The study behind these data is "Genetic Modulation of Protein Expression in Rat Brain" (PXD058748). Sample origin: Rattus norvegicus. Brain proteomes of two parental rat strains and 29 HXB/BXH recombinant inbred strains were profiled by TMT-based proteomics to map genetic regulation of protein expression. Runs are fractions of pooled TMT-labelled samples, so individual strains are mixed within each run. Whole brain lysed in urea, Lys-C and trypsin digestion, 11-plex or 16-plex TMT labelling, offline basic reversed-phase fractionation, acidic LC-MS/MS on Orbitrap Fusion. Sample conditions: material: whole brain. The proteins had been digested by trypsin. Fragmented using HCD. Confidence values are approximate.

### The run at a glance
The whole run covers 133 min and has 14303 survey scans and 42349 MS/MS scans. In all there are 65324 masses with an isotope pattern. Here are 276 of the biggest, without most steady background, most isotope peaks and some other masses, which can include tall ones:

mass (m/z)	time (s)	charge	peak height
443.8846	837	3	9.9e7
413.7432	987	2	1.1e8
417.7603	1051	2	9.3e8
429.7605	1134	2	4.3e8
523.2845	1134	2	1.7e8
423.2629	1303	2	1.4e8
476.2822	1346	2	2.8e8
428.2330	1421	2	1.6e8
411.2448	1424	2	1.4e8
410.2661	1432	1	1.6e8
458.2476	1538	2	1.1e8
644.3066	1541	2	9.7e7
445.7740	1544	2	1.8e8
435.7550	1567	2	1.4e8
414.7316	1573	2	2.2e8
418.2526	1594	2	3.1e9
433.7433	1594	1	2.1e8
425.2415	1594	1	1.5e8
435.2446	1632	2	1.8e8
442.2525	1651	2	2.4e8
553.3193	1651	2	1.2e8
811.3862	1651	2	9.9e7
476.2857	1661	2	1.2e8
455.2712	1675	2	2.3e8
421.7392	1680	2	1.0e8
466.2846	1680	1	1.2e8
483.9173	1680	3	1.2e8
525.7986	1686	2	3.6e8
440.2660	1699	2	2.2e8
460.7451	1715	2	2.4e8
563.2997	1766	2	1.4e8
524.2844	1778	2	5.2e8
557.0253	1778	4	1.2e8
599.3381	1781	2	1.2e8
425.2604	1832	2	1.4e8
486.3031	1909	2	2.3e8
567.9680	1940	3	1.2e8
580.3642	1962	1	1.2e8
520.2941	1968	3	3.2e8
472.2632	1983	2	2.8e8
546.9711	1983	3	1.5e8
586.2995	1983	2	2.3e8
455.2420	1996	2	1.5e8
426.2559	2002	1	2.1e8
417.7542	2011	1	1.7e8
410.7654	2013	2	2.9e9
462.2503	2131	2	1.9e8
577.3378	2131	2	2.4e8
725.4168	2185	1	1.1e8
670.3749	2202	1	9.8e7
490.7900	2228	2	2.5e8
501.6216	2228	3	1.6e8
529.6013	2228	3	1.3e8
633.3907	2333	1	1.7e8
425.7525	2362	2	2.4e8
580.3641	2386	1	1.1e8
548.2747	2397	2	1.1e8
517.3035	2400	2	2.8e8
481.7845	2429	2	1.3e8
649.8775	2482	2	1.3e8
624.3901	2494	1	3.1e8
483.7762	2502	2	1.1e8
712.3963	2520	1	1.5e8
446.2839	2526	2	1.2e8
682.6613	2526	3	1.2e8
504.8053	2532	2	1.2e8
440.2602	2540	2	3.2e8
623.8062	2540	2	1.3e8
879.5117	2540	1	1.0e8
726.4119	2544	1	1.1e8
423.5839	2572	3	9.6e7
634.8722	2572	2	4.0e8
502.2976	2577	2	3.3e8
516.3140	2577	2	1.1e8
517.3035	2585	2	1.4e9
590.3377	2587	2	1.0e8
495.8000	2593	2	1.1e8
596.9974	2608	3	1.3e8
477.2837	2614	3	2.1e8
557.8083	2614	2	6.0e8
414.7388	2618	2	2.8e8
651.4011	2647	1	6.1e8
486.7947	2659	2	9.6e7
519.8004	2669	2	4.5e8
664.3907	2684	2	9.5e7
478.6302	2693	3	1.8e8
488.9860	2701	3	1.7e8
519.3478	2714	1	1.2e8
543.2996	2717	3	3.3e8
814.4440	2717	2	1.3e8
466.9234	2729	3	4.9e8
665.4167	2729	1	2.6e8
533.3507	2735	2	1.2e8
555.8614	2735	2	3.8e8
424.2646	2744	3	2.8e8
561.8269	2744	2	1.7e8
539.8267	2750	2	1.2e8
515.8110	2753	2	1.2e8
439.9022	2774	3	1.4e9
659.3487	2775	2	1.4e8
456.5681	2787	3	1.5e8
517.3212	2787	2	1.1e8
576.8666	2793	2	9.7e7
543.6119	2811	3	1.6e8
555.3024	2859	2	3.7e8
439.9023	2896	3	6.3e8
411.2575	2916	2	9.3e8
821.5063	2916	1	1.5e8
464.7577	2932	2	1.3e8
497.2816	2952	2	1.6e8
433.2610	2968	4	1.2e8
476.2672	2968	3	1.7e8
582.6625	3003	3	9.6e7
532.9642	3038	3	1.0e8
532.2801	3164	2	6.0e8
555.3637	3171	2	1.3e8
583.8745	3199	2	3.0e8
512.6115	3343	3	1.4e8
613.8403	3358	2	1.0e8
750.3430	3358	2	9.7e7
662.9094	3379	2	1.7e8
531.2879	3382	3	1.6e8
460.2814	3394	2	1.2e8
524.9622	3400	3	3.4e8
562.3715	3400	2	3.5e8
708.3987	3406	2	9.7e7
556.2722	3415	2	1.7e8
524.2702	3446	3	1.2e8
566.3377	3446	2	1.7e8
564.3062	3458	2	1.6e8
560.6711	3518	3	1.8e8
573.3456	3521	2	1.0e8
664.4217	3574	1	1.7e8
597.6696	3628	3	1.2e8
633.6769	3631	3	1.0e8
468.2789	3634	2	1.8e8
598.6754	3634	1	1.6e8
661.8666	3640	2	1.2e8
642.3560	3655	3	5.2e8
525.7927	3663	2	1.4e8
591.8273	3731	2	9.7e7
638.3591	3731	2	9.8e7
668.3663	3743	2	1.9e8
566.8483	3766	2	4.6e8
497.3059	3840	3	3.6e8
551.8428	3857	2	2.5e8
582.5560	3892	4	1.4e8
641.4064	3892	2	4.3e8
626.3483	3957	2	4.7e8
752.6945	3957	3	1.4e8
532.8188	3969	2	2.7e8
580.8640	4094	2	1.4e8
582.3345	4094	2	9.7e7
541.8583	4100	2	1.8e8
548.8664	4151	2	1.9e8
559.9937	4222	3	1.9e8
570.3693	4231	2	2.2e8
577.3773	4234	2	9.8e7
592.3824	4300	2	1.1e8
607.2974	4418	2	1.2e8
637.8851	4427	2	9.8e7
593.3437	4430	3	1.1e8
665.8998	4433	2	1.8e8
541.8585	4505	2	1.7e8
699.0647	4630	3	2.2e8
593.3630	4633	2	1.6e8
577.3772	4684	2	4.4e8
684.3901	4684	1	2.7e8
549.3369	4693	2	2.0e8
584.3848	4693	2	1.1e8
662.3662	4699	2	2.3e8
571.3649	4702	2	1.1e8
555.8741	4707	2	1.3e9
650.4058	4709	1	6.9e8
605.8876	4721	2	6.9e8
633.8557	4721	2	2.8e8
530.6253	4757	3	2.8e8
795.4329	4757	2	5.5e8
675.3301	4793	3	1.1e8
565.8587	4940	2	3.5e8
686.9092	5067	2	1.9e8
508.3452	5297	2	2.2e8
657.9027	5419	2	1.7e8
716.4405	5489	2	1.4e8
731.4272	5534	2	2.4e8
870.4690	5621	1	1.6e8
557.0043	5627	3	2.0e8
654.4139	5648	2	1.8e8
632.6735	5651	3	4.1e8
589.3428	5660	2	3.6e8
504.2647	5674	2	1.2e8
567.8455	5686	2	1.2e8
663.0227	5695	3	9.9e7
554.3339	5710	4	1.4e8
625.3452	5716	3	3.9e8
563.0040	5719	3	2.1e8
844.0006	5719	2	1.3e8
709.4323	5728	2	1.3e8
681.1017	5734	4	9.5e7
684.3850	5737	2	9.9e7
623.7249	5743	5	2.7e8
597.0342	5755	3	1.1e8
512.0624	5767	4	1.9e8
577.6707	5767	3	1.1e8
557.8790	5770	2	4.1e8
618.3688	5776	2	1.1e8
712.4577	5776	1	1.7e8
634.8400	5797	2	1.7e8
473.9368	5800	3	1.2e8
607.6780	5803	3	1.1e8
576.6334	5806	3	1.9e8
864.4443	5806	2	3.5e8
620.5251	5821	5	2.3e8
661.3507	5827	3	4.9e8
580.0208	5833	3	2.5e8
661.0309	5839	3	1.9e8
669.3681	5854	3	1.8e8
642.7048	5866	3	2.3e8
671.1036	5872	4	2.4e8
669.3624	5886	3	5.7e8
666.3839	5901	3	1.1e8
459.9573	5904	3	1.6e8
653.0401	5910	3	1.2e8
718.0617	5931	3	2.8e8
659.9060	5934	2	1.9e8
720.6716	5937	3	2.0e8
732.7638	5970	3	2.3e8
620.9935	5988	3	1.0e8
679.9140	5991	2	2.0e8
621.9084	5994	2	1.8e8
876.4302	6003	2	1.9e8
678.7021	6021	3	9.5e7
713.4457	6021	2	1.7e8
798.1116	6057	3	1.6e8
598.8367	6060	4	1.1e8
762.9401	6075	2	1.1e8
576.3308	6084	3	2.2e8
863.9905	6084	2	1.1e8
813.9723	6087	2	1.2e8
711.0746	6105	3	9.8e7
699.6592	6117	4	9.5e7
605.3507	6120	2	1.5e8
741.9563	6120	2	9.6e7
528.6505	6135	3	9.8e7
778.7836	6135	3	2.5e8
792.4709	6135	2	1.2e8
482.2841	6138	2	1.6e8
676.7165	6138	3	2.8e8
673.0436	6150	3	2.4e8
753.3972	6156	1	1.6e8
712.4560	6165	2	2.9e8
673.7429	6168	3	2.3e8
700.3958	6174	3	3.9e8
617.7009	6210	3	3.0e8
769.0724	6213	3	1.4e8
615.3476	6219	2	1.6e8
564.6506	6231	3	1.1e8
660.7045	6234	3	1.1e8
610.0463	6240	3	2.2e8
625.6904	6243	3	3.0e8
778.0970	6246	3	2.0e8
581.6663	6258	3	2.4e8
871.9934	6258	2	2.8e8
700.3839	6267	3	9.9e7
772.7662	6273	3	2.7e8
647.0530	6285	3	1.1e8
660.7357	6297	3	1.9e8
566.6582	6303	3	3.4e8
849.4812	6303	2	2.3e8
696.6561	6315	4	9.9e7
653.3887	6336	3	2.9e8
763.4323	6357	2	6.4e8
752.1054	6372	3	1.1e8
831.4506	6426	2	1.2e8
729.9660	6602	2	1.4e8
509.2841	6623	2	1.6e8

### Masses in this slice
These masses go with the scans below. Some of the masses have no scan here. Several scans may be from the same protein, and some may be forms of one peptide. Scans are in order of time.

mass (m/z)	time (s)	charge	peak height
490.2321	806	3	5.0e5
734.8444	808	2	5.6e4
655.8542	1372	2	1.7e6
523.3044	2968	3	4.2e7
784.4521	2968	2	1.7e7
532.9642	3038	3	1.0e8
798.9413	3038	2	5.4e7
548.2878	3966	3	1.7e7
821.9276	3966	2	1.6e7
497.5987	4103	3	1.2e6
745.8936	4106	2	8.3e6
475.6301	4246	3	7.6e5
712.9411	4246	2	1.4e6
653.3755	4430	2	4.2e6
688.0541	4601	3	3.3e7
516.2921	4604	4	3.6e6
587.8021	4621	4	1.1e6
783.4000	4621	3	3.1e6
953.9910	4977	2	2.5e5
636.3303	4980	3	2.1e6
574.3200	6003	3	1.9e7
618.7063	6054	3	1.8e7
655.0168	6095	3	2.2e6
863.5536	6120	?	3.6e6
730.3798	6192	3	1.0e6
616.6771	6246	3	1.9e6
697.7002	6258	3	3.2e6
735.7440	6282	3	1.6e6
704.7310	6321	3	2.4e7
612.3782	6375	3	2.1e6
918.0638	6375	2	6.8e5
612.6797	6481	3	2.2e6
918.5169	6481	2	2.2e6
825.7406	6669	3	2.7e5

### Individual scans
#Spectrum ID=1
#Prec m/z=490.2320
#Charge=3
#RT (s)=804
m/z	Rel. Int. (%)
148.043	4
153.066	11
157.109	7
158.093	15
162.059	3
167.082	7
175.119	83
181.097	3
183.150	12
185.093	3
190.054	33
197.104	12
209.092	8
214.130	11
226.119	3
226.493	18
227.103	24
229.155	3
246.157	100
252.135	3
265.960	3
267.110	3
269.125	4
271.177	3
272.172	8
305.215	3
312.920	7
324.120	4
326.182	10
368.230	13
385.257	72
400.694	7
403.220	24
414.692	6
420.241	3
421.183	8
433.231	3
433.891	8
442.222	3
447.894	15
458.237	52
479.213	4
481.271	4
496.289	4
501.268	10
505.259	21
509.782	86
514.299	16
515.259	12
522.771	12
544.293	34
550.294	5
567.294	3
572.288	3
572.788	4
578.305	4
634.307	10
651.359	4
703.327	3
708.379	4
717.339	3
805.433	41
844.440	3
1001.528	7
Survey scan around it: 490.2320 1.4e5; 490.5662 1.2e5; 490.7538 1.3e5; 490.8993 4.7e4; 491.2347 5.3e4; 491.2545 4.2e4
Fragment assignments:
y1-H2O 157.11
y1-NH3 158.09
a1 162.06
y1 175.12
b1 190.05
int. EP-H2O 209.09
int. GR 214.13
int. EP 227.10
int. HE 267.11
y2-NH3 271.18
b5-NH3 2+ 324.12
y5 2+ 326.18
y3-NH3 368.23
y3 385.26
y7 2+ 403.22
int. PGHE 421.18
y8 2+ 481.27
y4-H2O 496.29
y9-NH3 2+ 501.27
y9 2+ 509.78
y4 514.30
y5 651.36
y6 708.38
y7 805.43
y9-NH3 1001.53
Ranking:
* (ac)-M(ox)M(ox)NGRPGHEPLR 0.99
Source protein: NADH dehydrogenase [ubiquinone] 1 subunit C2 (Ndufc2, A6I691)

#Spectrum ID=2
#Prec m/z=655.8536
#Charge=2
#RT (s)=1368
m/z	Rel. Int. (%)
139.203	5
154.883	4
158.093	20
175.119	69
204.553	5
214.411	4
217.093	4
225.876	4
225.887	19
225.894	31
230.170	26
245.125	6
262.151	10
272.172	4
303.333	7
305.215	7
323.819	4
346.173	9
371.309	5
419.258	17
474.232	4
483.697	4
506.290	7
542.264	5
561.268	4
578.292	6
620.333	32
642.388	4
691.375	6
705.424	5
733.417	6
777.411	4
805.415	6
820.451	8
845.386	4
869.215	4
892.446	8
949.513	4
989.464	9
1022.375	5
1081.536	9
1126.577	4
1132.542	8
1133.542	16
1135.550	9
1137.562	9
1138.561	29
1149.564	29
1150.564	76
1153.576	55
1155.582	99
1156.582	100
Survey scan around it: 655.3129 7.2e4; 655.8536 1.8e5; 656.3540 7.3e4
Fragment assignments:
y1-NH3 158.09
y1 175.12
y2-NH3 245.13
y2 262.15
whole tag 305.22
y3-NH3 346.17
b1 419.26
y4-NH3 474.23
b2 506.29
y5-NH3 561.27
y5 578.29
b3 620.33
y6 691.38
a4 705.42
b4 733.42
y7 805.42
b5 820.45
y8 892.45
Ranking:
* (tmtpro)-NSNLSQTSR 0.99
Source protein: Sodium channel protein type 1 subunit alpha (Scn1a, P04774)

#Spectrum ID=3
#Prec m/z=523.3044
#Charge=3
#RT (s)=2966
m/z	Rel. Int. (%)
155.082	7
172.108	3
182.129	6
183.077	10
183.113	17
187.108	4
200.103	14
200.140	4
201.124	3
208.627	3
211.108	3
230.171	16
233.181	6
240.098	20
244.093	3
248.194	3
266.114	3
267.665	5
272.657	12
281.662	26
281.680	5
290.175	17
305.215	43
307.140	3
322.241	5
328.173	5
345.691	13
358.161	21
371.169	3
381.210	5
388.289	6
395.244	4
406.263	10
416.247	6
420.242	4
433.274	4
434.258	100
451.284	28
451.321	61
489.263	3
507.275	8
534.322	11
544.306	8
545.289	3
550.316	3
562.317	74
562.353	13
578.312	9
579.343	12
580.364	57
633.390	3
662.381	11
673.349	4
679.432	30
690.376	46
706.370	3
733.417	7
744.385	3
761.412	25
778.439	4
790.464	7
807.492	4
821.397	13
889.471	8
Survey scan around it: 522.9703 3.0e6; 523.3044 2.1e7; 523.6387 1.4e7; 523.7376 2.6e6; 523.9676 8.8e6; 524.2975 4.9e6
Fragment assignments:
int. QA-CO 172.11
int. QA 200.10
y2-H2O 2+ 281.68
whole tag 305.22
y4-H2O 2+ 395.24
a1 406.26
b1 434.26
y1 451.32
a2 534.32
b2-H2O 544.31
b2-NH3 545.29
b2 562.32
y2-H2O 562.35
y2 580.36
a3 662.38
b3-NH3 673.35
y3 679.43
b3 690.38
a4 733.42
b4-NH3 744.39
b4 761.41
y4-NH3 790.46
y4 807.49
b5 889.47
Ranking:
* (tmtpro)-EQQAQVEK(tmtpro) 0.99
Source protein: Splicing factor 3b, subunit 2 (Predicted), isoform CRA_a (Sf3b2, A6HZ38)

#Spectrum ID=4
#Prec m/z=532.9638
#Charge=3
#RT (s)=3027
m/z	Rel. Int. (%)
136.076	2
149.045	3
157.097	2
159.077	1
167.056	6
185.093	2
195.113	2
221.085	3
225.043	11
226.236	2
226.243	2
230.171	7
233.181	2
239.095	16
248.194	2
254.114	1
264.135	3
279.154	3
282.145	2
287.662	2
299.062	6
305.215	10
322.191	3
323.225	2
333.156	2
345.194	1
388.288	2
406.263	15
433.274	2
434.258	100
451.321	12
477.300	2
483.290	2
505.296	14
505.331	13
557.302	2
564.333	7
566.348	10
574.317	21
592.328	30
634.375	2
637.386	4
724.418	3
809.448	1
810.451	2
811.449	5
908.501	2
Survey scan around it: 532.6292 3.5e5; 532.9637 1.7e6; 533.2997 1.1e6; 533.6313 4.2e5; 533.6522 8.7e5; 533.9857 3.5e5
Fragment assignments:
int. SP-CO 157.10
int. AS 159.08
int. SP 185.09
int. PP 195.11
int. SPP-H2O 264.14
int. SPP 282.15
whole tag 305.22
a1 406.26
b1 434.26
y1 451.32
a2 477.30
b2 505.30
a3 564.33
y2 566.35
b3-H2O 574.32
b3 592.33
y3 637.39
y4 724.42
y5 811.45
y6 908.50
Ranking:
* (tmtpro)-EASPPSSADK(tmtpro) 0.99
Source protein: Microtubule-associated protein 2 (Map2, P15146)

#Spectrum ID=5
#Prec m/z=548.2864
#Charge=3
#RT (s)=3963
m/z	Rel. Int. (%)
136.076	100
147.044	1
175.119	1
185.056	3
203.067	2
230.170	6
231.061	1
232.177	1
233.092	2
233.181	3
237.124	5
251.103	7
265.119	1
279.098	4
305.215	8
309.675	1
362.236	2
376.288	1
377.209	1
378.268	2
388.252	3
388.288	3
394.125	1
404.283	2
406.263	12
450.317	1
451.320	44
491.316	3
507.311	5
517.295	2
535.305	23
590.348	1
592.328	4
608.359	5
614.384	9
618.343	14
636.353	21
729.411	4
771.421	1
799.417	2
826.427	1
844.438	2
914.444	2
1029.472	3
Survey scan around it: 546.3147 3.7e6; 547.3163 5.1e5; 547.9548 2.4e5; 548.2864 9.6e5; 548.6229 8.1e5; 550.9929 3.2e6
Fragment assignments:
immonium Y 136.08
int. DD-CO 203.07
int. DD 231.06
int. TY-CO 237.12
int. YD-CO 251.10
int. TY 265.12
int. YD 279.10
whole tag 305.22
a1 378.27
int. YDD 394.13
b1 406.26
y1 451.32
a2 507.31
b2-H2O 517.30
b2 535.31
a3 608.36
y2 614.38
b3-H2O 618.34
b3 636.35
y3 729.41
a4 771.42
b4 799.42
y4-H2O 826.43
y4 844.44
b5 914.44
b6 1029.47
Ranking:
* (tmtpro)-TETYDDYK(tmtpro) 0.99
Source protein: Microtubule-associated protein 2 (Map2, P15146)

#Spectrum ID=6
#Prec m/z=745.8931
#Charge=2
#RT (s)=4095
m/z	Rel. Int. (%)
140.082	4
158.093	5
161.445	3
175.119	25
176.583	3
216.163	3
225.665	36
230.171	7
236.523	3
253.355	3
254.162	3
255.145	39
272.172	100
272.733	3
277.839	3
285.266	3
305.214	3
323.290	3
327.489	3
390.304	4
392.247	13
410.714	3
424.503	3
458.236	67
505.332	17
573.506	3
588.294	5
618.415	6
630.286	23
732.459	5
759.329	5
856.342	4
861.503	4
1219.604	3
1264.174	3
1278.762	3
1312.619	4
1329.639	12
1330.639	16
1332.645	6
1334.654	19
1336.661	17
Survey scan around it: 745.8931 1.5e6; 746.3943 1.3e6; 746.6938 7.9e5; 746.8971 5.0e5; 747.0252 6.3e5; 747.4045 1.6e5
Fragment assignments:
y1-NH3 158.09
y1 175.12
y2-H2O 254.16
y2-NH3 255.15
y2 272.17
whole tag 305.21
b1 392.25
y4 458.24
b2 505.33
b3 618.42
y6 630.29
b4 732.46
y7 759.33
y8-NH3 856.34
b5 861.50
b9 1219.60
Ranking:
* (tmtpro)-SLLNEGDGEPR 0.99
Source protein: Damage-control phosphatase ARMT1 (Armt1, Q6AYT5)

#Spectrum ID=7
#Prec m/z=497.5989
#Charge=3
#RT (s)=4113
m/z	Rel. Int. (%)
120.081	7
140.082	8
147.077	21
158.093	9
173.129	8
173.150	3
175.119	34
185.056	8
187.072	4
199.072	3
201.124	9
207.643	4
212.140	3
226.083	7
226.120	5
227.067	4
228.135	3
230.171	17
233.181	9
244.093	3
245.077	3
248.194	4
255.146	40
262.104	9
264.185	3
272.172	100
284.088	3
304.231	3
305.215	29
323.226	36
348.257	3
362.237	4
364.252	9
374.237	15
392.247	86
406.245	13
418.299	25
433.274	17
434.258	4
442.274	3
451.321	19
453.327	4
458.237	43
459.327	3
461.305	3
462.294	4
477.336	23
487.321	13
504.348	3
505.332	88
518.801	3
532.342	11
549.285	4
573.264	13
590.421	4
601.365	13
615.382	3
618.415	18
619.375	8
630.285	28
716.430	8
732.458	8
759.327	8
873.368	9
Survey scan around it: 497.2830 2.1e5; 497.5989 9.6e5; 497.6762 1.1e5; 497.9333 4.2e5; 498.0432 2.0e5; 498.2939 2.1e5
The same neutral mass as scan 6, in a different charge state and at about the same time. The peaks in common include scan 6's b2, b3, b4, y1, y2, y4, y6 and y7.
Fragment assignments:
y1-NH3 158.09
y1 175.12
int. EG 187.07
int. NE-H2O 226.08
int. LN 228.14
int. NE 244.09
y2-NH3 255.15
y2 272.17
whole tag 305.22
a1 364.25
b1 392.25
y4 458.24
a2 477.34
b2-H2O 487.32
b2 505.33
y5 573.26
a3 590.42
b3 618.42
y6 630.29
b4 732.46
y7 759.33
y8 873.37
Ranking:
* (tmtpro)-SLLNEGDGEPR 0.99
Source protein: Damage-control phosphatase ARMT1 (Armt1, Q6AYT5)

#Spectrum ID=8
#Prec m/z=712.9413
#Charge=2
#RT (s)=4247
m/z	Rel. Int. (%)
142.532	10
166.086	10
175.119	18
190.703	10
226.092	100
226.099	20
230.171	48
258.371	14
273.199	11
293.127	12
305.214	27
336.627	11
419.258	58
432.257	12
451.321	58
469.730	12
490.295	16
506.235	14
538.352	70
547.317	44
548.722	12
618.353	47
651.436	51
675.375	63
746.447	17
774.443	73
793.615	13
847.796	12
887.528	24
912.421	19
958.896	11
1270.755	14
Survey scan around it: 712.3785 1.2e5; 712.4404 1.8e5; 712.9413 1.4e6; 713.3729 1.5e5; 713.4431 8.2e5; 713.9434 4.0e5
Fragment assignments:
whole tag 305.21
b1 419.26
y1 451.32
b2 490.30
y2 538.35
b3 547.32
b4 618.35
y3 651.44
b5 675.38
a6 746.45
b6 774.44
b7 887.53
Ranking:
* (tmtpro)-NAGAGVISK(tmtpro) 0.99
Source protein: 60S ribosomal export protein NMD3 (Nmd3, F6PUQ7)

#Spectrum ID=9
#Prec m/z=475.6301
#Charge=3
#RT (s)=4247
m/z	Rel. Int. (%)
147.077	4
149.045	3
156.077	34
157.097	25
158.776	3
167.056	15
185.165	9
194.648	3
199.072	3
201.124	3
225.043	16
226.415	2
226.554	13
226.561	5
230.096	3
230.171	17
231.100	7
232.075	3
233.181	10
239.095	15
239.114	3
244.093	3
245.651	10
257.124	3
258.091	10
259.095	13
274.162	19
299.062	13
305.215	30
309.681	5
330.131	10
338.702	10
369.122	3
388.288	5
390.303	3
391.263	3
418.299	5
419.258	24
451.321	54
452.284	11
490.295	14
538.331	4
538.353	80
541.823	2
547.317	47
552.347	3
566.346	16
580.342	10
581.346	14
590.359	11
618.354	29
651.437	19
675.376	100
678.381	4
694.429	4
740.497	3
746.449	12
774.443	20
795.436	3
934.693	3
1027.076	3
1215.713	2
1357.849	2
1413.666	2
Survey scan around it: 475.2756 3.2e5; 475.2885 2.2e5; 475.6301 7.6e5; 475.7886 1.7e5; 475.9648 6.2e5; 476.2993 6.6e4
Same neutral mass as scan 8, at another charge and at about the same time. Recurring here: that scan's b2, b3, b4, b5, b6, y1, y2 and y3.
Fragment assignments:
int. GV 157.10
int. IS 201.12
int. AGAG 257.12
whole tag 305.22
a1 391.26
b1 419.26
y1 451.32
b2 490.30
y2 538.35
b3 547.32
a4 590.36
b4 618.35
y3 651.44
b5 675.38
a6 746.45
b6 774.44
Ranking:
* (tmtpro)-NAGAGVISK(tmtpro) 0.99
Source protein: 60S ribosomal export protein NMD3 (Nmd3, F6PUQ7)

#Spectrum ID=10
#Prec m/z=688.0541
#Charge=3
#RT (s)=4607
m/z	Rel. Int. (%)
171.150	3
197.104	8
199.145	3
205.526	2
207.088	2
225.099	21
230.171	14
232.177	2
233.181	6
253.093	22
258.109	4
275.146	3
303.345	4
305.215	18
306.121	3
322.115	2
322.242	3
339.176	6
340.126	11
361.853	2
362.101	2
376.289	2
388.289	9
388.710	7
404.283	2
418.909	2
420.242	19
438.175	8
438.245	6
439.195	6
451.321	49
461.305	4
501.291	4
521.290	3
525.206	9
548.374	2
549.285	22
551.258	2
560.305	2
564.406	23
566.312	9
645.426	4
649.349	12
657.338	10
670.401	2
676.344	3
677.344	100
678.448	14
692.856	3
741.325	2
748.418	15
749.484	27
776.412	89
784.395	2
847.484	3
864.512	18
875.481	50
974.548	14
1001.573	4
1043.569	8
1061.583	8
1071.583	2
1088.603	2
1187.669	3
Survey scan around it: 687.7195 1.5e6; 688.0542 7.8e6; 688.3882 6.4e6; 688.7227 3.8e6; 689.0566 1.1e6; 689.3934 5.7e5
Fragment assignments:
int. VV-CO 171.15
int. SH-CO 197.10
int. VV 199.15
int. SH-H2O 207.09
int. SH 225.10
int. HD 253.09
int. EQ 258.11
whole tag 305.22
int. SHD-H2O 322.12
int. SHD 340.13
b1 420.24
int. HDAN 438.18
int. VSHD 439.20
y1 451.32
y6 2+ 501.29
a2 521.29
b2 549.29
y2 564.41
a3 649.35
b9 2+ 657.34
b3 677.34
y3 678.45
b10 2+ 692.86
a4 748.42
y4 749.48
b4 776.41
y5-NH3 847.48
y5 864.51
b5 875.48
b6 974.55
y6 1001.57
b7-H2O 1043.57
b7 1061.58
y7-NH3 1071.58
y7 1088.60
y8 1187.67
Ranking:
* (tmtpro)-DEQVVVSHDANLK(tmtpro) 0.99
Source protein: Lysophospholipase D GDPD1 (Gdpd1, Q0VGK4)

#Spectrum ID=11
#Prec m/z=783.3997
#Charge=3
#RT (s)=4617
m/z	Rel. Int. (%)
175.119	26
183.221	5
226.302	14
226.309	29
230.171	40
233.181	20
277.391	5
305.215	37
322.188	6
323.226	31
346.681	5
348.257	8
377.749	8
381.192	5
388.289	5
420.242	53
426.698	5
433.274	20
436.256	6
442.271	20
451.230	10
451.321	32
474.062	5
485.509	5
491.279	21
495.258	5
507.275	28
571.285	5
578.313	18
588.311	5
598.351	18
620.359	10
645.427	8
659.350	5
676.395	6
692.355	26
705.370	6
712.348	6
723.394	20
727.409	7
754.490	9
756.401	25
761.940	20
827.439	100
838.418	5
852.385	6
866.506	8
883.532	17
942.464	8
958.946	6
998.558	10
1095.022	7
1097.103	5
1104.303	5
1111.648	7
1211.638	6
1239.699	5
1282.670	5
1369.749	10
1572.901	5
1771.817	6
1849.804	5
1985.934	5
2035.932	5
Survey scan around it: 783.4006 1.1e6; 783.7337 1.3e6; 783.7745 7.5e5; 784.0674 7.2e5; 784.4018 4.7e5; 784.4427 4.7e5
Fragment assignments:
whole tag 305.22
y3 2+ 377.75
b1 420.24
y4 2+ 442.27
y1 451.32
b2 491.28
b3 578.31
y7 2+ 620.36
b4 692.36
y3 754.49
b5 852.39
y4-NH3 866.51
y4 883.53
y5 998.56
y6 1111.65
y7 1239.70
Ranking:
* (tmtpro)-DASNC(cam)QEQLDEFRK(tmtpro) 0.99
Source protein: Microtubule-actin cross-linking factor 1 (Macf1, D3ZHV2)

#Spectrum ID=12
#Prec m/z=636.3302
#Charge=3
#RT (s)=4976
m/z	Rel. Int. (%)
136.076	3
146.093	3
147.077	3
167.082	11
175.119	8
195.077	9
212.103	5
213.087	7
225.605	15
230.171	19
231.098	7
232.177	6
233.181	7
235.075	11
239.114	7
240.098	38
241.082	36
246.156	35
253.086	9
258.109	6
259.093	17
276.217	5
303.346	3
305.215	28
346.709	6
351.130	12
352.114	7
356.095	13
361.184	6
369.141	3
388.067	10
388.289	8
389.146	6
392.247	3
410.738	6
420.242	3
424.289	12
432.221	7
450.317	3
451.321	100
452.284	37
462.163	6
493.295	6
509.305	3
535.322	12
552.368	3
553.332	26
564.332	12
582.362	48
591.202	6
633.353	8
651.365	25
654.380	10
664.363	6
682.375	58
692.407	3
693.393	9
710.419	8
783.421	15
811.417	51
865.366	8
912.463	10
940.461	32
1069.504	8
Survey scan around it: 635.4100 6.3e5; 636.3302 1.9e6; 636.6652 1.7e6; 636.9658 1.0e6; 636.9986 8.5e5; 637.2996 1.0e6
Fragment assignments:
int. TE-H2O 213.09
int. TE 231.10
int. EQ-H2O 240.10
int. EE-H2O 241.08
int. EQ 258.11
int. EE 259.09
whole tag 305.22
a1 424.29
y1 451.32
b1 452.28
b2-H2O 535.32
b2 553.33
y2 582.36
a3 654.38
b3-H2O 664.36
b3 682.38
y3-H2O 692.41
y3-NH3 693.39
y3 710.42
a4 783.42
b4 811.42
a5 912.46
b5 940.46
b6 1069.50
Ranking:
* (tmtpro)-FTEEEEQQMK(tmtpro) 0.99
Source protein: Proline dehydrogenase (Prodh, F1MAR6)

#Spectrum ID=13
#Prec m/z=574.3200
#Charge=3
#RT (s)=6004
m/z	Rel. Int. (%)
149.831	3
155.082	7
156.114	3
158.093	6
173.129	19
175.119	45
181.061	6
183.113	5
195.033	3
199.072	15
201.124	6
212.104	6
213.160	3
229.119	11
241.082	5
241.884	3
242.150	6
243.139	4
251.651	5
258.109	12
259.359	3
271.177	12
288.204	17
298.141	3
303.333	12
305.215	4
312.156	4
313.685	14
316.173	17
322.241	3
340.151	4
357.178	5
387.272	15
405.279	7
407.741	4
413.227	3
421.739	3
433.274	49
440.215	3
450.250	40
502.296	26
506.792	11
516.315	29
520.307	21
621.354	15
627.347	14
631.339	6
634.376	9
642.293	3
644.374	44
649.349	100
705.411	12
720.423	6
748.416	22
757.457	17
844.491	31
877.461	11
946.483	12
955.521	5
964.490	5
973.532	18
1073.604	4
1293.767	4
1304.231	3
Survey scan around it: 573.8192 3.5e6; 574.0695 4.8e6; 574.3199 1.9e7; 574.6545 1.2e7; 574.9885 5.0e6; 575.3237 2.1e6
Fragment assignments:
y1-NH3 158.09
int. SI-CO 173.13
y1 175.12
int. SI-H2O 183.11
int. SI 201.12
int. VL 213.16
int. EV 229.12
int. IQ 242.15
int. QE 258.11
y2-NH3 271.18
y2 288.20
whole tag 305.22
y5-H2O 2+ 313.69
int. QEV 357.18
y3 387.27
a1 405.28
b1 433.27
b2-H2O 502.30
y4 516.32
b2 520.31
a3 621.35
y5-NH3 627.35
b3-H2O 631.34
y5 644.37
b3 649.35
a4 720.42
b4 748.42
y6 757.46
y7 844.49
b5 877.46
b6-H2O 946.48
y8-H2O 955.52
b6 964.49
y8 973.53
Ranking:
* (tmtpro)-QSEVESIQEVLR 0.99
Source protein: Microtubule-actin cross-linking factor 1 (Macf1, D3ZHV2)

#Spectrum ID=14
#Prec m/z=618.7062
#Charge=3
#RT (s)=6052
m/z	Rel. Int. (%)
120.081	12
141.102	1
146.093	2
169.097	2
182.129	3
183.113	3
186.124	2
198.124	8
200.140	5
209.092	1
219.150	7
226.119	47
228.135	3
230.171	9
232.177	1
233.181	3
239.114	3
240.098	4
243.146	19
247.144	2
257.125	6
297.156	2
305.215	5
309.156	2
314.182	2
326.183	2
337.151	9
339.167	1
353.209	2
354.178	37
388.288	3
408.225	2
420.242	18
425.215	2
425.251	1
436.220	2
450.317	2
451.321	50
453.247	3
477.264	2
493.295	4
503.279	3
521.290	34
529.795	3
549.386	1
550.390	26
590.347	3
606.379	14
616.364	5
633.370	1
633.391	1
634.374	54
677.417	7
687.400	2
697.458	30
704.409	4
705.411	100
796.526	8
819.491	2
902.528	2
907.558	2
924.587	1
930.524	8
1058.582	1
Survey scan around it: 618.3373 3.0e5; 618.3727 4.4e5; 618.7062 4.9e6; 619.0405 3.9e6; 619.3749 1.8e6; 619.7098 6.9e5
Fragment assignments:
immonium F 120.08
int. AP-CO 141.10
int. AP 169.10
int. PQ-CO 198.12
int. QV-CO 200.14
int. VF-CO 219.15
int. PQ 226.12
int. QV 228.14
int. VF 247.14
int. QQ 257.13
int. APQ 297.16
whole tag 305.22
int. PQQ 354.18
b1 420.24
int. APQQ 425.22
y1 451.32
int. PQQV 453.25
a2 493.30
b2-H2O 503.28
b2 521.29
y2 550.39
a3 606.38
b3-H2O 616.36
b3 634.37
a4 677.42
b4-H2O 687.40
y3 697.46
b4 705.41
y4 796.53
a6 902.53
y5-NH3 907.56
y5 924.59
b6 930.52
b7 1058.58
Ranking:
* (tmtpro)-DTIAPQQVFVK(tmtpro) 0.99
Source protein: Protein associated with LIN7 2, MAGUK p55 family member (Pals2, B5DFE0)

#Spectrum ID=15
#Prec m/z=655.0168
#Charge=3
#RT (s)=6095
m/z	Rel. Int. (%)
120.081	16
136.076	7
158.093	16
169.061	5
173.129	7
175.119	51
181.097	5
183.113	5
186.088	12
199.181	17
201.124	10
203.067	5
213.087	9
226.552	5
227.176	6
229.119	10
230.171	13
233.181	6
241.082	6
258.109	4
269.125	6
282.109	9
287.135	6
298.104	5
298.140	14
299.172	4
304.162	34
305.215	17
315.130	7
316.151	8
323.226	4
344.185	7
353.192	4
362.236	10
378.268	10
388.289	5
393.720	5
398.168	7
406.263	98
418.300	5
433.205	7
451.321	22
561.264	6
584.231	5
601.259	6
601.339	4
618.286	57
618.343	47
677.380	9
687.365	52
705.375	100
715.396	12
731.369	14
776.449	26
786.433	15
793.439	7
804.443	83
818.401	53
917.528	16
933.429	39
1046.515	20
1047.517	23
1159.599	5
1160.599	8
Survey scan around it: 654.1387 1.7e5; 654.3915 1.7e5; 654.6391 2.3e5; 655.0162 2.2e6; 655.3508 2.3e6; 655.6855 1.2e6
Fragment assignments:
y1-NH3 158.09
int. SL-CO 173.13
y1 175.12
int. SL-H2O 183.11
int. GQ 186.09
int. II-CO 199.18
int. SL 201.12
int. DS 203.07
int. PD 213.09
int. II 227.18
int. ID 229.12
int. QE 258.11
y2-NH3 287.14
int. IDS-H2O 298.14
int. LGQ 299.17
y2 304.16
whole tag 305.22
int. GQE 315.13
int. IDS 316.15
a1 378.27
b1 406.26
y3 433.21
y4 561.26
y5-NH3 601.26
y5 618.29
b3 618.34
a4 677.38
b4-H2O 687.37
b4 705.38
y6 731.37
a5 776.45
b5-H2O 786.43
b5 804.44
y7 818.40
b6 917.53
y8 933.43
y9 1046.52
y9 13C 1047.52
y10 1159.60
Ranking:
* (tmtpro)-TPDSVIIDSLGQEER 0.99
Source protein: Phospholipid-transporting ATPase (Atp8a1, A6JDA0)

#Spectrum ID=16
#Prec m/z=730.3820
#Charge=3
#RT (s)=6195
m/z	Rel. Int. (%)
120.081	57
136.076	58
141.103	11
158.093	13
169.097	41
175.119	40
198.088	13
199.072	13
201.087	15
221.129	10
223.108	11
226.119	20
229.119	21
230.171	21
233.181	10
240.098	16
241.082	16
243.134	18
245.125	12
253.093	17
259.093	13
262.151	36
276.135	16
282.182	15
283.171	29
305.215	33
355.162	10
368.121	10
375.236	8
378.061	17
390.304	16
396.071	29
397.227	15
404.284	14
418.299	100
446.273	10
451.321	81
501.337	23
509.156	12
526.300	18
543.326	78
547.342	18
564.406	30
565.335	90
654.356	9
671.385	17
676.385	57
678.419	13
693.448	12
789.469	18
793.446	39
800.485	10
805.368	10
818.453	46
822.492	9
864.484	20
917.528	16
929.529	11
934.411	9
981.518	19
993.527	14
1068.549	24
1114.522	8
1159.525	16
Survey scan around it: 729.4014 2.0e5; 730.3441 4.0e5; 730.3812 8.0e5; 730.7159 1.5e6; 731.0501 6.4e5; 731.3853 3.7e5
Fragment assignments:
immonium F 120.08
immonium Y 136.08
int. PA-CO 141.10
y1-NH3 158.09
int. PA 169.10
y1 175.12
int. AE 201.09
int. QP 226.12
int. ID 229.12
y2-NH3 245.13
y2 262.15
int. FQ 276.14
int. PAI 282.18
whole tag 305.22
y3 375.24
a1 390.30
b1 418.30
y4 446.27
b2-CH4SO 501.34
y5-NH3 526.30
y5 543.33
b2 565.34
y6-NH3 654.36
y6 671.39
b3 678.42
b4 793.45
b5-CH4SO 800.49
y7 818.45
b5 864.48
b6-CH4SO 929.53
y8 981.52
b6 993.53
y9 1068.55
Ranking:
* (tmtpro)-LM(ox)IDAEQSYFQPAISR 0.99
Source protein: Proline dehydrogenase (Prodh, F1MAR6)

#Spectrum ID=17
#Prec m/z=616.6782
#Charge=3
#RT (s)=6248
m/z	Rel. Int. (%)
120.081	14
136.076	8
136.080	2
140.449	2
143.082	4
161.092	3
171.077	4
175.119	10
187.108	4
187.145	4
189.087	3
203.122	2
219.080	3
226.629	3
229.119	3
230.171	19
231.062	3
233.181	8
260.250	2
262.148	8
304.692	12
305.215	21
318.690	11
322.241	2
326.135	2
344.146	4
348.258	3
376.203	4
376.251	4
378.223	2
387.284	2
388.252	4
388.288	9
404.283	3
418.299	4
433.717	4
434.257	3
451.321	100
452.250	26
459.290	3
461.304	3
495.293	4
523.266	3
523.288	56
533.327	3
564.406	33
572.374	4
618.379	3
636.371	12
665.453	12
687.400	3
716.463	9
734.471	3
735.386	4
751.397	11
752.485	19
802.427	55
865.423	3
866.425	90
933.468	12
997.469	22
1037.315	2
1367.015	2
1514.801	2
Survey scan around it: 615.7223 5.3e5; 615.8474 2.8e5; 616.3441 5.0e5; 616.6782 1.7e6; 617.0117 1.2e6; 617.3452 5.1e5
Fragment assignments:
int. ST-CO 161.09
int. ST-H2O 171.08
int. VS 187.11
int. ST 189.09
int. LD 229.12
int. DD 231.06
whole tag 305.22
int. LDD 344.15
y1 451.32
b1 452.25
b2-CH4SO 459.29
a2 495.29
b2 523.29
y2 564.41
b3-CH4SO 572.37
b3 636.37
y3 665.45
b4-CH4SO 687.40
y4-H2O 734.47
b4 751.40
y4 752.49
b5-CH4SO 802.43
b5 866.43
b6-CH4SO 933.47
b6 997.47
Ranking:
* (tmtpro)-M(ox)ALDDMVSTLK(tmtpro) 0.99
Source protein: T-complex protein 1 subunit gamma (Cct3, Q6P502)

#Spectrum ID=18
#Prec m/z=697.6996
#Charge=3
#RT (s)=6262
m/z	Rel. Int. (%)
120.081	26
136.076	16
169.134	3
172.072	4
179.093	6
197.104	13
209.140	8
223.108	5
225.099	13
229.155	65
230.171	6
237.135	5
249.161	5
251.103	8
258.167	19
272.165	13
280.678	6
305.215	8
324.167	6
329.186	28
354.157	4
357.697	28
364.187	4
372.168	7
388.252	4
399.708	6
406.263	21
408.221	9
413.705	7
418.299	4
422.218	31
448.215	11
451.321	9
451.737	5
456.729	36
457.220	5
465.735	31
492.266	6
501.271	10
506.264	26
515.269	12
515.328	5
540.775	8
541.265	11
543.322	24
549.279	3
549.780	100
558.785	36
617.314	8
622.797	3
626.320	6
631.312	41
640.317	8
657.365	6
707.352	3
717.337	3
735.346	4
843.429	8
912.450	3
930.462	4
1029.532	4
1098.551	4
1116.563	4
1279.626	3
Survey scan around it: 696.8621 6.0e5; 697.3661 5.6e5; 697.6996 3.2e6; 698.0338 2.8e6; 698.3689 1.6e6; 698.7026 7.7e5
Fragment assignments:
immonium F 120.08
immonium Y 136.08
int. NG 172.07
int. SH-CO 197.10
int. HV-CO 209.14
int. SY-CO 223.11
int. SH 225.10
y2 229.16
int. HV 237.14
int. SY 251.10
b2 2+ 272.17
whole tag 305.22
int. SHV 324.17
b3 2+ 329.19
int. FSH-H2O 354.16
b4 2+ 357.70
int. SYL 364.19
int. FSH 372.17
b1 406.26
b5-NH3 2+ 413.71
b5 2+ 422.22
b6-H2O 2+ 456.73
b6-NH3 2+ 457.22
b6 2+ 465.74
b7-H2O 2+ 506.26
b7 2+ 515.27
a2 515.33
b2 543.32
b8-H2O 2+ 549.78
b8 2+ 558.79
b9-H2O 2+ 631.31
b9 2+ 640.32
b3 657.37
b5 843.43
b6-H2O 912.45
b6 930.46
b7 1029.53
b8-H2O 1098.55
b8 1116.56
b9 1279.63
Ranking:
* (tmtpro)-THNGESVSYLFSHVPL 0.99
Source protein: Ribose-phosphate pyrophosphokinase 1 (Prps1, P60892) (or a close relative)

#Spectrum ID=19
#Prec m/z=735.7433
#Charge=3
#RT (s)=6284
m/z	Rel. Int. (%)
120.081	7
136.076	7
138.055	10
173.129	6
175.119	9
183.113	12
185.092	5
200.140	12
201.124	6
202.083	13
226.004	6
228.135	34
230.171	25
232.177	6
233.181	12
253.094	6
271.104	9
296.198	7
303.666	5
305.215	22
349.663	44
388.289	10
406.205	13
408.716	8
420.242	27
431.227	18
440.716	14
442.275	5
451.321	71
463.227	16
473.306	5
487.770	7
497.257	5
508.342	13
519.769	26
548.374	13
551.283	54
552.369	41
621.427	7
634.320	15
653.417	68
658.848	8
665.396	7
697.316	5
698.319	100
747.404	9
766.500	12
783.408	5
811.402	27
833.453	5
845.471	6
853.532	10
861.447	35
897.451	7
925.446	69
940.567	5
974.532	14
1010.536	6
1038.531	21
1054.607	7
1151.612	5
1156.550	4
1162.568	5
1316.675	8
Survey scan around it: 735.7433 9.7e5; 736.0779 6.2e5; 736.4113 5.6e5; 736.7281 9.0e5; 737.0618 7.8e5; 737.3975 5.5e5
Fragment assignments:
int. SI-CO 173.13
int. SI-H2O 183.11
int. LN-CO 200.14
int. SI 201.12
int. NS 202.08
int. LN 228.14
whole tag 305.22
b1 420.24
y1 451.32
b2 551.28
y2 552.37
b3-CH4SO 634.32
y3 653.42
b3 698.32
b4-CH4SO 747.40
y4 766.50
a4 783.41
b4 811.40
y5 853.53
b5-CH4SO 861.45
a5 897.45
b5 925.45
y6 940.57
b6-CH4SO 974.53
a6 1010.54
b6 1038.53
y7 1054.61
b7 1151.61
Ranking:
* (tmtpro)-DMM(ox)LNIINSSITTK(tmtpro) 0.98
Source protein: T-complex protein 1 subunit gamma (Cct3, Q6P502)

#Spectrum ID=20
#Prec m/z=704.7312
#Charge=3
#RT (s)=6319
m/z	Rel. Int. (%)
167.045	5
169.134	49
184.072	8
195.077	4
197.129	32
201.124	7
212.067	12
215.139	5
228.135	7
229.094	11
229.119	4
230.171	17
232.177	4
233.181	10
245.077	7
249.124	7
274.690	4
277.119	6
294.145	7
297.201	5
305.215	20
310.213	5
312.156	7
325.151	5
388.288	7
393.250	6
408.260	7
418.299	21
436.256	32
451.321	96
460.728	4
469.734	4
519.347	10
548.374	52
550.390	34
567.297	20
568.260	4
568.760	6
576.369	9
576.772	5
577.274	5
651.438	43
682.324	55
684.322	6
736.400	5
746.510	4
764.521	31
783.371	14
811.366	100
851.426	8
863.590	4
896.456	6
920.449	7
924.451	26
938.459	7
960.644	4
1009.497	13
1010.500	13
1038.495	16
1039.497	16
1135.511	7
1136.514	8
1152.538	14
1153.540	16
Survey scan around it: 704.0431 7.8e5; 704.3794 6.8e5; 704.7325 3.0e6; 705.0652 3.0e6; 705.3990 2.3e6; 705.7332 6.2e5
Fragment assignments:
y2 2+ 274.69
whole tag 305.22
b1 418.30
y1 451.32
b2 519.35
y2 548.37
b3 576.37
b4 736.40
b5 851.43
b6-H2O 920.45
b6 938.46
b7 1009.50
b7 13C 1010.50
Ranking:
* (tmtpro)-ITGC(cam)DSAIDLTLPK(tmtpro) 0.90
Source protein: Sec1 family domain containing 2 (Scfd2, Q5U2R9)

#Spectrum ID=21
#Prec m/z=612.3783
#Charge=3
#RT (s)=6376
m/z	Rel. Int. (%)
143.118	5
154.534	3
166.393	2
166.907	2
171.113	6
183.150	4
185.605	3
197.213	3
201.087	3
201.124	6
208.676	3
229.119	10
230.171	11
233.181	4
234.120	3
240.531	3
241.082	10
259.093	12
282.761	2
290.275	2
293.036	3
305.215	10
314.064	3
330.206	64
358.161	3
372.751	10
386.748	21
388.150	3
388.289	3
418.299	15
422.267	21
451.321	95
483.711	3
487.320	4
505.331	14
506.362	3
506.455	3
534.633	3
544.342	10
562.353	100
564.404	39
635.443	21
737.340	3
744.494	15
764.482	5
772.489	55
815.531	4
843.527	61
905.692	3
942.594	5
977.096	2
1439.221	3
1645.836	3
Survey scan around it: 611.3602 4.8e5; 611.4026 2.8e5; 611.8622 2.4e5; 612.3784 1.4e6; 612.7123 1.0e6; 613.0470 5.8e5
Fragment assignments:
int. AV-CO 143.12
int. AV 171.11
int. EA 201.09
int. VE-CO 201.12
int. VE 229.12
int. EE-H2O 241.08
int. EE 259.09
whole tag 305.22
int. VEE 358.16
b1 418.30
y1 451.32
b2-H2O 487.32
b2 505.33
b3-H2O 544.34
b3 562.35
y2 564.40
y3 635.44
a5 744.49
y4 764.48
b5 772.49
a6 815.53
b6 843.53
b7 942.59
Ranking:
* (tmtpro)-LSGPLAVEEALK(tmtpro) 0.99
Source protein: F-actin monooxygenase (Mical3, A0A8I6A4K7)

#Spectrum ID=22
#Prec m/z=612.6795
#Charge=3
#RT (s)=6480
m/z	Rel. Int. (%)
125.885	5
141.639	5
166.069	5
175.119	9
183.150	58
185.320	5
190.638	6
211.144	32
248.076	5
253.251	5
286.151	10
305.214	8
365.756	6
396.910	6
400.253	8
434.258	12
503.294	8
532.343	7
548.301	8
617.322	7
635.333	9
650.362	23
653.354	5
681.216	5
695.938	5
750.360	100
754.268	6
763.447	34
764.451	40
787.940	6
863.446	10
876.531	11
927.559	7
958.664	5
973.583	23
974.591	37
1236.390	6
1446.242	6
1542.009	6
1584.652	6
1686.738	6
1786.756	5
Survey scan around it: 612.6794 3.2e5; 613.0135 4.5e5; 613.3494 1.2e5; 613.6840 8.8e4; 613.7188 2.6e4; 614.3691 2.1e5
Fragment assignments:
y1 175.12
int. IP-CO 183.15
int. IP 211.14
y2-NH3 286.15
whole tag 305.21
b1 434.26
y4 503.29
b2 548.30
b3-H2O 617.32
b3 635.33
y5 650.36
b4 750.36
y6 763.45
b5 863.45
y7 876.53
y8 973.58
Ranking:
* (tmtpro)-ENSDIPILFSLQR 0.99
Source protein: Lysophospholipase D GDPD1 (Gdpd1, Q0VGK4)

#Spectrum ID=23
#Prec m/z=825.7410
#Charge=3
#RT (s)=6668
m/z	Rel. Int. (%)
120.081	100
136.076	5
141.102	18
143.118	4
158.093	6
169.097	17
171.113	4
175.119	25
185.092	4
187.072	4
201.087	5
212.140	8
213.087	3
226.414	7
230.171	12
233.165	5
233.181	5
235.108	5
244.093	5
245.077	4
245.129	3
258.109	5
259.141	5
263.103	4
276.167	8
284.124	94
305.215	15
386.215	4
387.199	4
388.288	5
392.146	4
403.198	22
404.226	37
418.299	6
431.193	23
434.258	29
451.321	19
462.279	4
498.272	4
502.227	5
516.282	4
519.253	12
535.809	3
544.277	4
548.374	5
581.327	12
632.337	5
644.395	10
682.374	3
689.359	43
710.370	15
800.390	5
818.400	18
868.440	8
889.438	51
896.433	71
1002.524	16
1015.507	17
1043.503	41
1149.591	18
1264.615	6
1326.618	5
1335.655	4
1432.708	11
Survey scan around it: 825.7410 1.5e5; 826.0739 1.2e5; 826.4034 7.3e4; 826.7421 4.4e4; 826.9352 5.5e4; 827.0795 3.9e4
Fragment assignments:
immonium F 120.08
int. PA-CO 141.10
int. GI-CO 143.12
y1-NH3 158.09
int. PA 169.10
int. GI 171.11
y1 175.12
int. DA 187.07
int. AE 201.09
int. DF-CO 235.11
int. DQ 244.09
int. ED 245.08
int. FP 245.13
int. AEG 258.11
y2-NH3 259.14
int. DF 263.10
y2 276.17
int. PAD 284.12
whole tag 305.22
y3-H2O 386.22
y3-NH3 387.20
int. FED 392.15
y3 404.23
int. DAFP 431.19
b1 434.26
y4-NH3 502.23
y4 519.25
int. PADFI 544.28
b2 581.33
y5 632.34
a3 682.37
y6 689.36
b3 710.37
y7-H2O 800.39
y7 818.40
a5 868.44
y8 889.44
b5 896.43
y9 1002.52
a6 1015.51
b6 1043.50
y10 1149.59
y11 1264.62
b9 1326.62
y12 1335.66
y13 1432.71
Ranking:
* (tmtpro)-EFEDAFPADFIAEGIDQTR 0.99
Source protein: Isoleucine--tRNA ligase, cytoplasmic (Iars1, F1LS86)

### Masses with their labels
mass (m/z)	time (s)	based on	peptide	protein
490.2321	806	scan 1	(ac)-M(ox)M(ox)NGRPGHEPLR	Ndufc2
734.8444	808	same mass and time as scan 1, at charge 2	(ac)-M(ox)M(ox)NGRPGHEPLR	Ndufc2
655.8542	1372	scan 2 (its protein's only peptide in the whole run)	(tmtpro)-NSNLSQTSR	Scn1a (rests on one peptide)
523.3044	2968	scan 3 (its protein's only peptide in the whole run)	(tmtpro)-EQQAQVEK(tmtpro)	Sf3b2 (rests on one peptide)
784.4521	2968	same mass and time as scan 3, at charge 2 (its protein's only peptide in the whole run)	(tmtpro)-EQQAQVEK(tmtpro)	Sf3b2 (rests on one peptide)
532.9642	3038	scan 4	(tmtpro)-EASPPSSADK(tmtpro)	Map2
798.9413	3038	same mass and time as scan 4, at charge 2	(tmtpro)-EASPPSSADK(tmtpro)	Map2
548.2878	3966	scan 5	(tmtpro)-TETYDDYK(tmtpro)	Map2
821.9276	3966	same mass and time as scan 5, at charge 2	(tmtpro)-TETYDDYK(tmtpro)	Map2
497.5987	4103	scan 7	(tmtpro)-SLLNEGDGEPR	Armt1
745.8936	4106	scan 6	(tmtpro)-SLLNEGDGEPR	Armt1
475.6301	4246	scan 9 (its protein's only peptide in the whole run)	(tmtpro)-NAGAGVISK(tmtpro)	Nmd3 (rests on one peptide)
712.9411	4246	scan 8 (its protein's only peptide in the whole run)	(tmtpro)-NAGAGVISK(tmtpro)	Nmd3 (rests on one peptide)
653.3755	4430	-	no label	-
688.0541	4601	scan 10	(tmtpro)-DEQVVVSHDANLK(tmtpro)	Gdpd1
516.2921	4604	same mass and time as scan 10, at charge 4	(tmtpro)-DEQVVVSHDANLK(tmtpro)	Gdpd1
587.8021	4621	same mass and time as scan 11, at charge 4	(tmtpro)-DASNC(cam)QEQLDEFRK(tmtpro)	Macf1
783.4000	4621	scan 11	(tmtpro)-DASNC(cam)QEQLDEFRK(tmtpro)	Macf1
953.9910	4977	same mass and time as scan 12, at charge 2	(tmtpro)-FTEEEEQQMK(tmtpro)	Prodh
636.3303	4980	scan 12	(tmtpro)-FTEEEEQQMK(tmtpro)	Prodh
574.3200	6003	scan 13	(tmtpro)-QSEVESIQEVLR	Macf1
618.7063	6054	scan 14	(tmtpro)-DTIAPQQVFVK(tmtpro)	Pals2
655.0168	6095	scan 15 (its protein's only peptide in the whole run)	(tmtpro)-TPDSVIIDSLGQEER	Atp8a1 (rests on one peptide)
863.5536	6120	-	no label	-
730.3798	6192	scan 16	(tmtpro)-LM(ox)IDAEQSYFQPAISR	Prodh
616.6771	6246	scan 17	(tmtpro)-M(ox)ALDDMVSTLK(tmtpro)	Cct3
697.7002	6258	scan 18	(tmtpro)-THNGESVSYLFSHVPL	Prps1 (or a close relative)
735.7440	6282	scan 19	(tmtpro)-DMM(ox)LNIINSSITTK(tmtpro)	Cct3
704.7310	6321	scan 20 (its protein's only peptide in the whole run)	(tmtpro)-ITGC(cam)DSAIDLTLPK(tmtpro)	Scfd2 (rests on one peptide)
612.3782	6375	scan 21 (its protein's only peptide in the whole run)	(tmtpro)-LSGPLAVEEALK(tmtpro)	Mical3 (rests on one peptide)
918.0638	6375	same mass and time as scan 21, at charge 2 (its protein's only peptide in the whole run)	(tmtpro)-LSGPLAVEEALK(tmtpro)	Mical3 (rests on one peptide)
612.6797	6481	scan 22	(tmtpro)-ENSDIPILFSLQR	Gdpd1
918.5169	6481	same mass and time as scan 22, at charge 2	(tmtpro)-ENSDIPILFSLQR	Gdpd1
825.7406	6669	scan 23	(tmtpro)-EFEDAFPADFIAEGIDQTR	Iars1

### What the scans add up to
- Scans 4 and 5: 2 peptides of Microtubule-associated protein 2 (Map2, P15146). These scans cover residues 937-946 and 1372-1379 of its 1861 residues.
- Scans 10 and 22: 2 peptides of Lysophospholipase D GDPD1 (Gdpd1, Q0VGK4). These scans cover residues 80-92 and 192-204 of its 314 residues.
- Scans 11 and 13: 2 peptides of Microtubule-actin cross-linking factor 1 (Macf1, D3ZHV2). These scans cover residues 1267-1278 and 2254-2267 of its 5430 residues.
- Scans 12 and 16: 2 peptides of Proline dehydrogenase (Prodh, F1MAR6). These scans cover residues 374-383 and 403-418 of its 626 residues.
- Scans 17 and 19: 2 peptides of T-complex protein 1 subunit gamma (Cct3, Q6P502). These scans cover residues 128-138 and 150-163 of its 545 residues.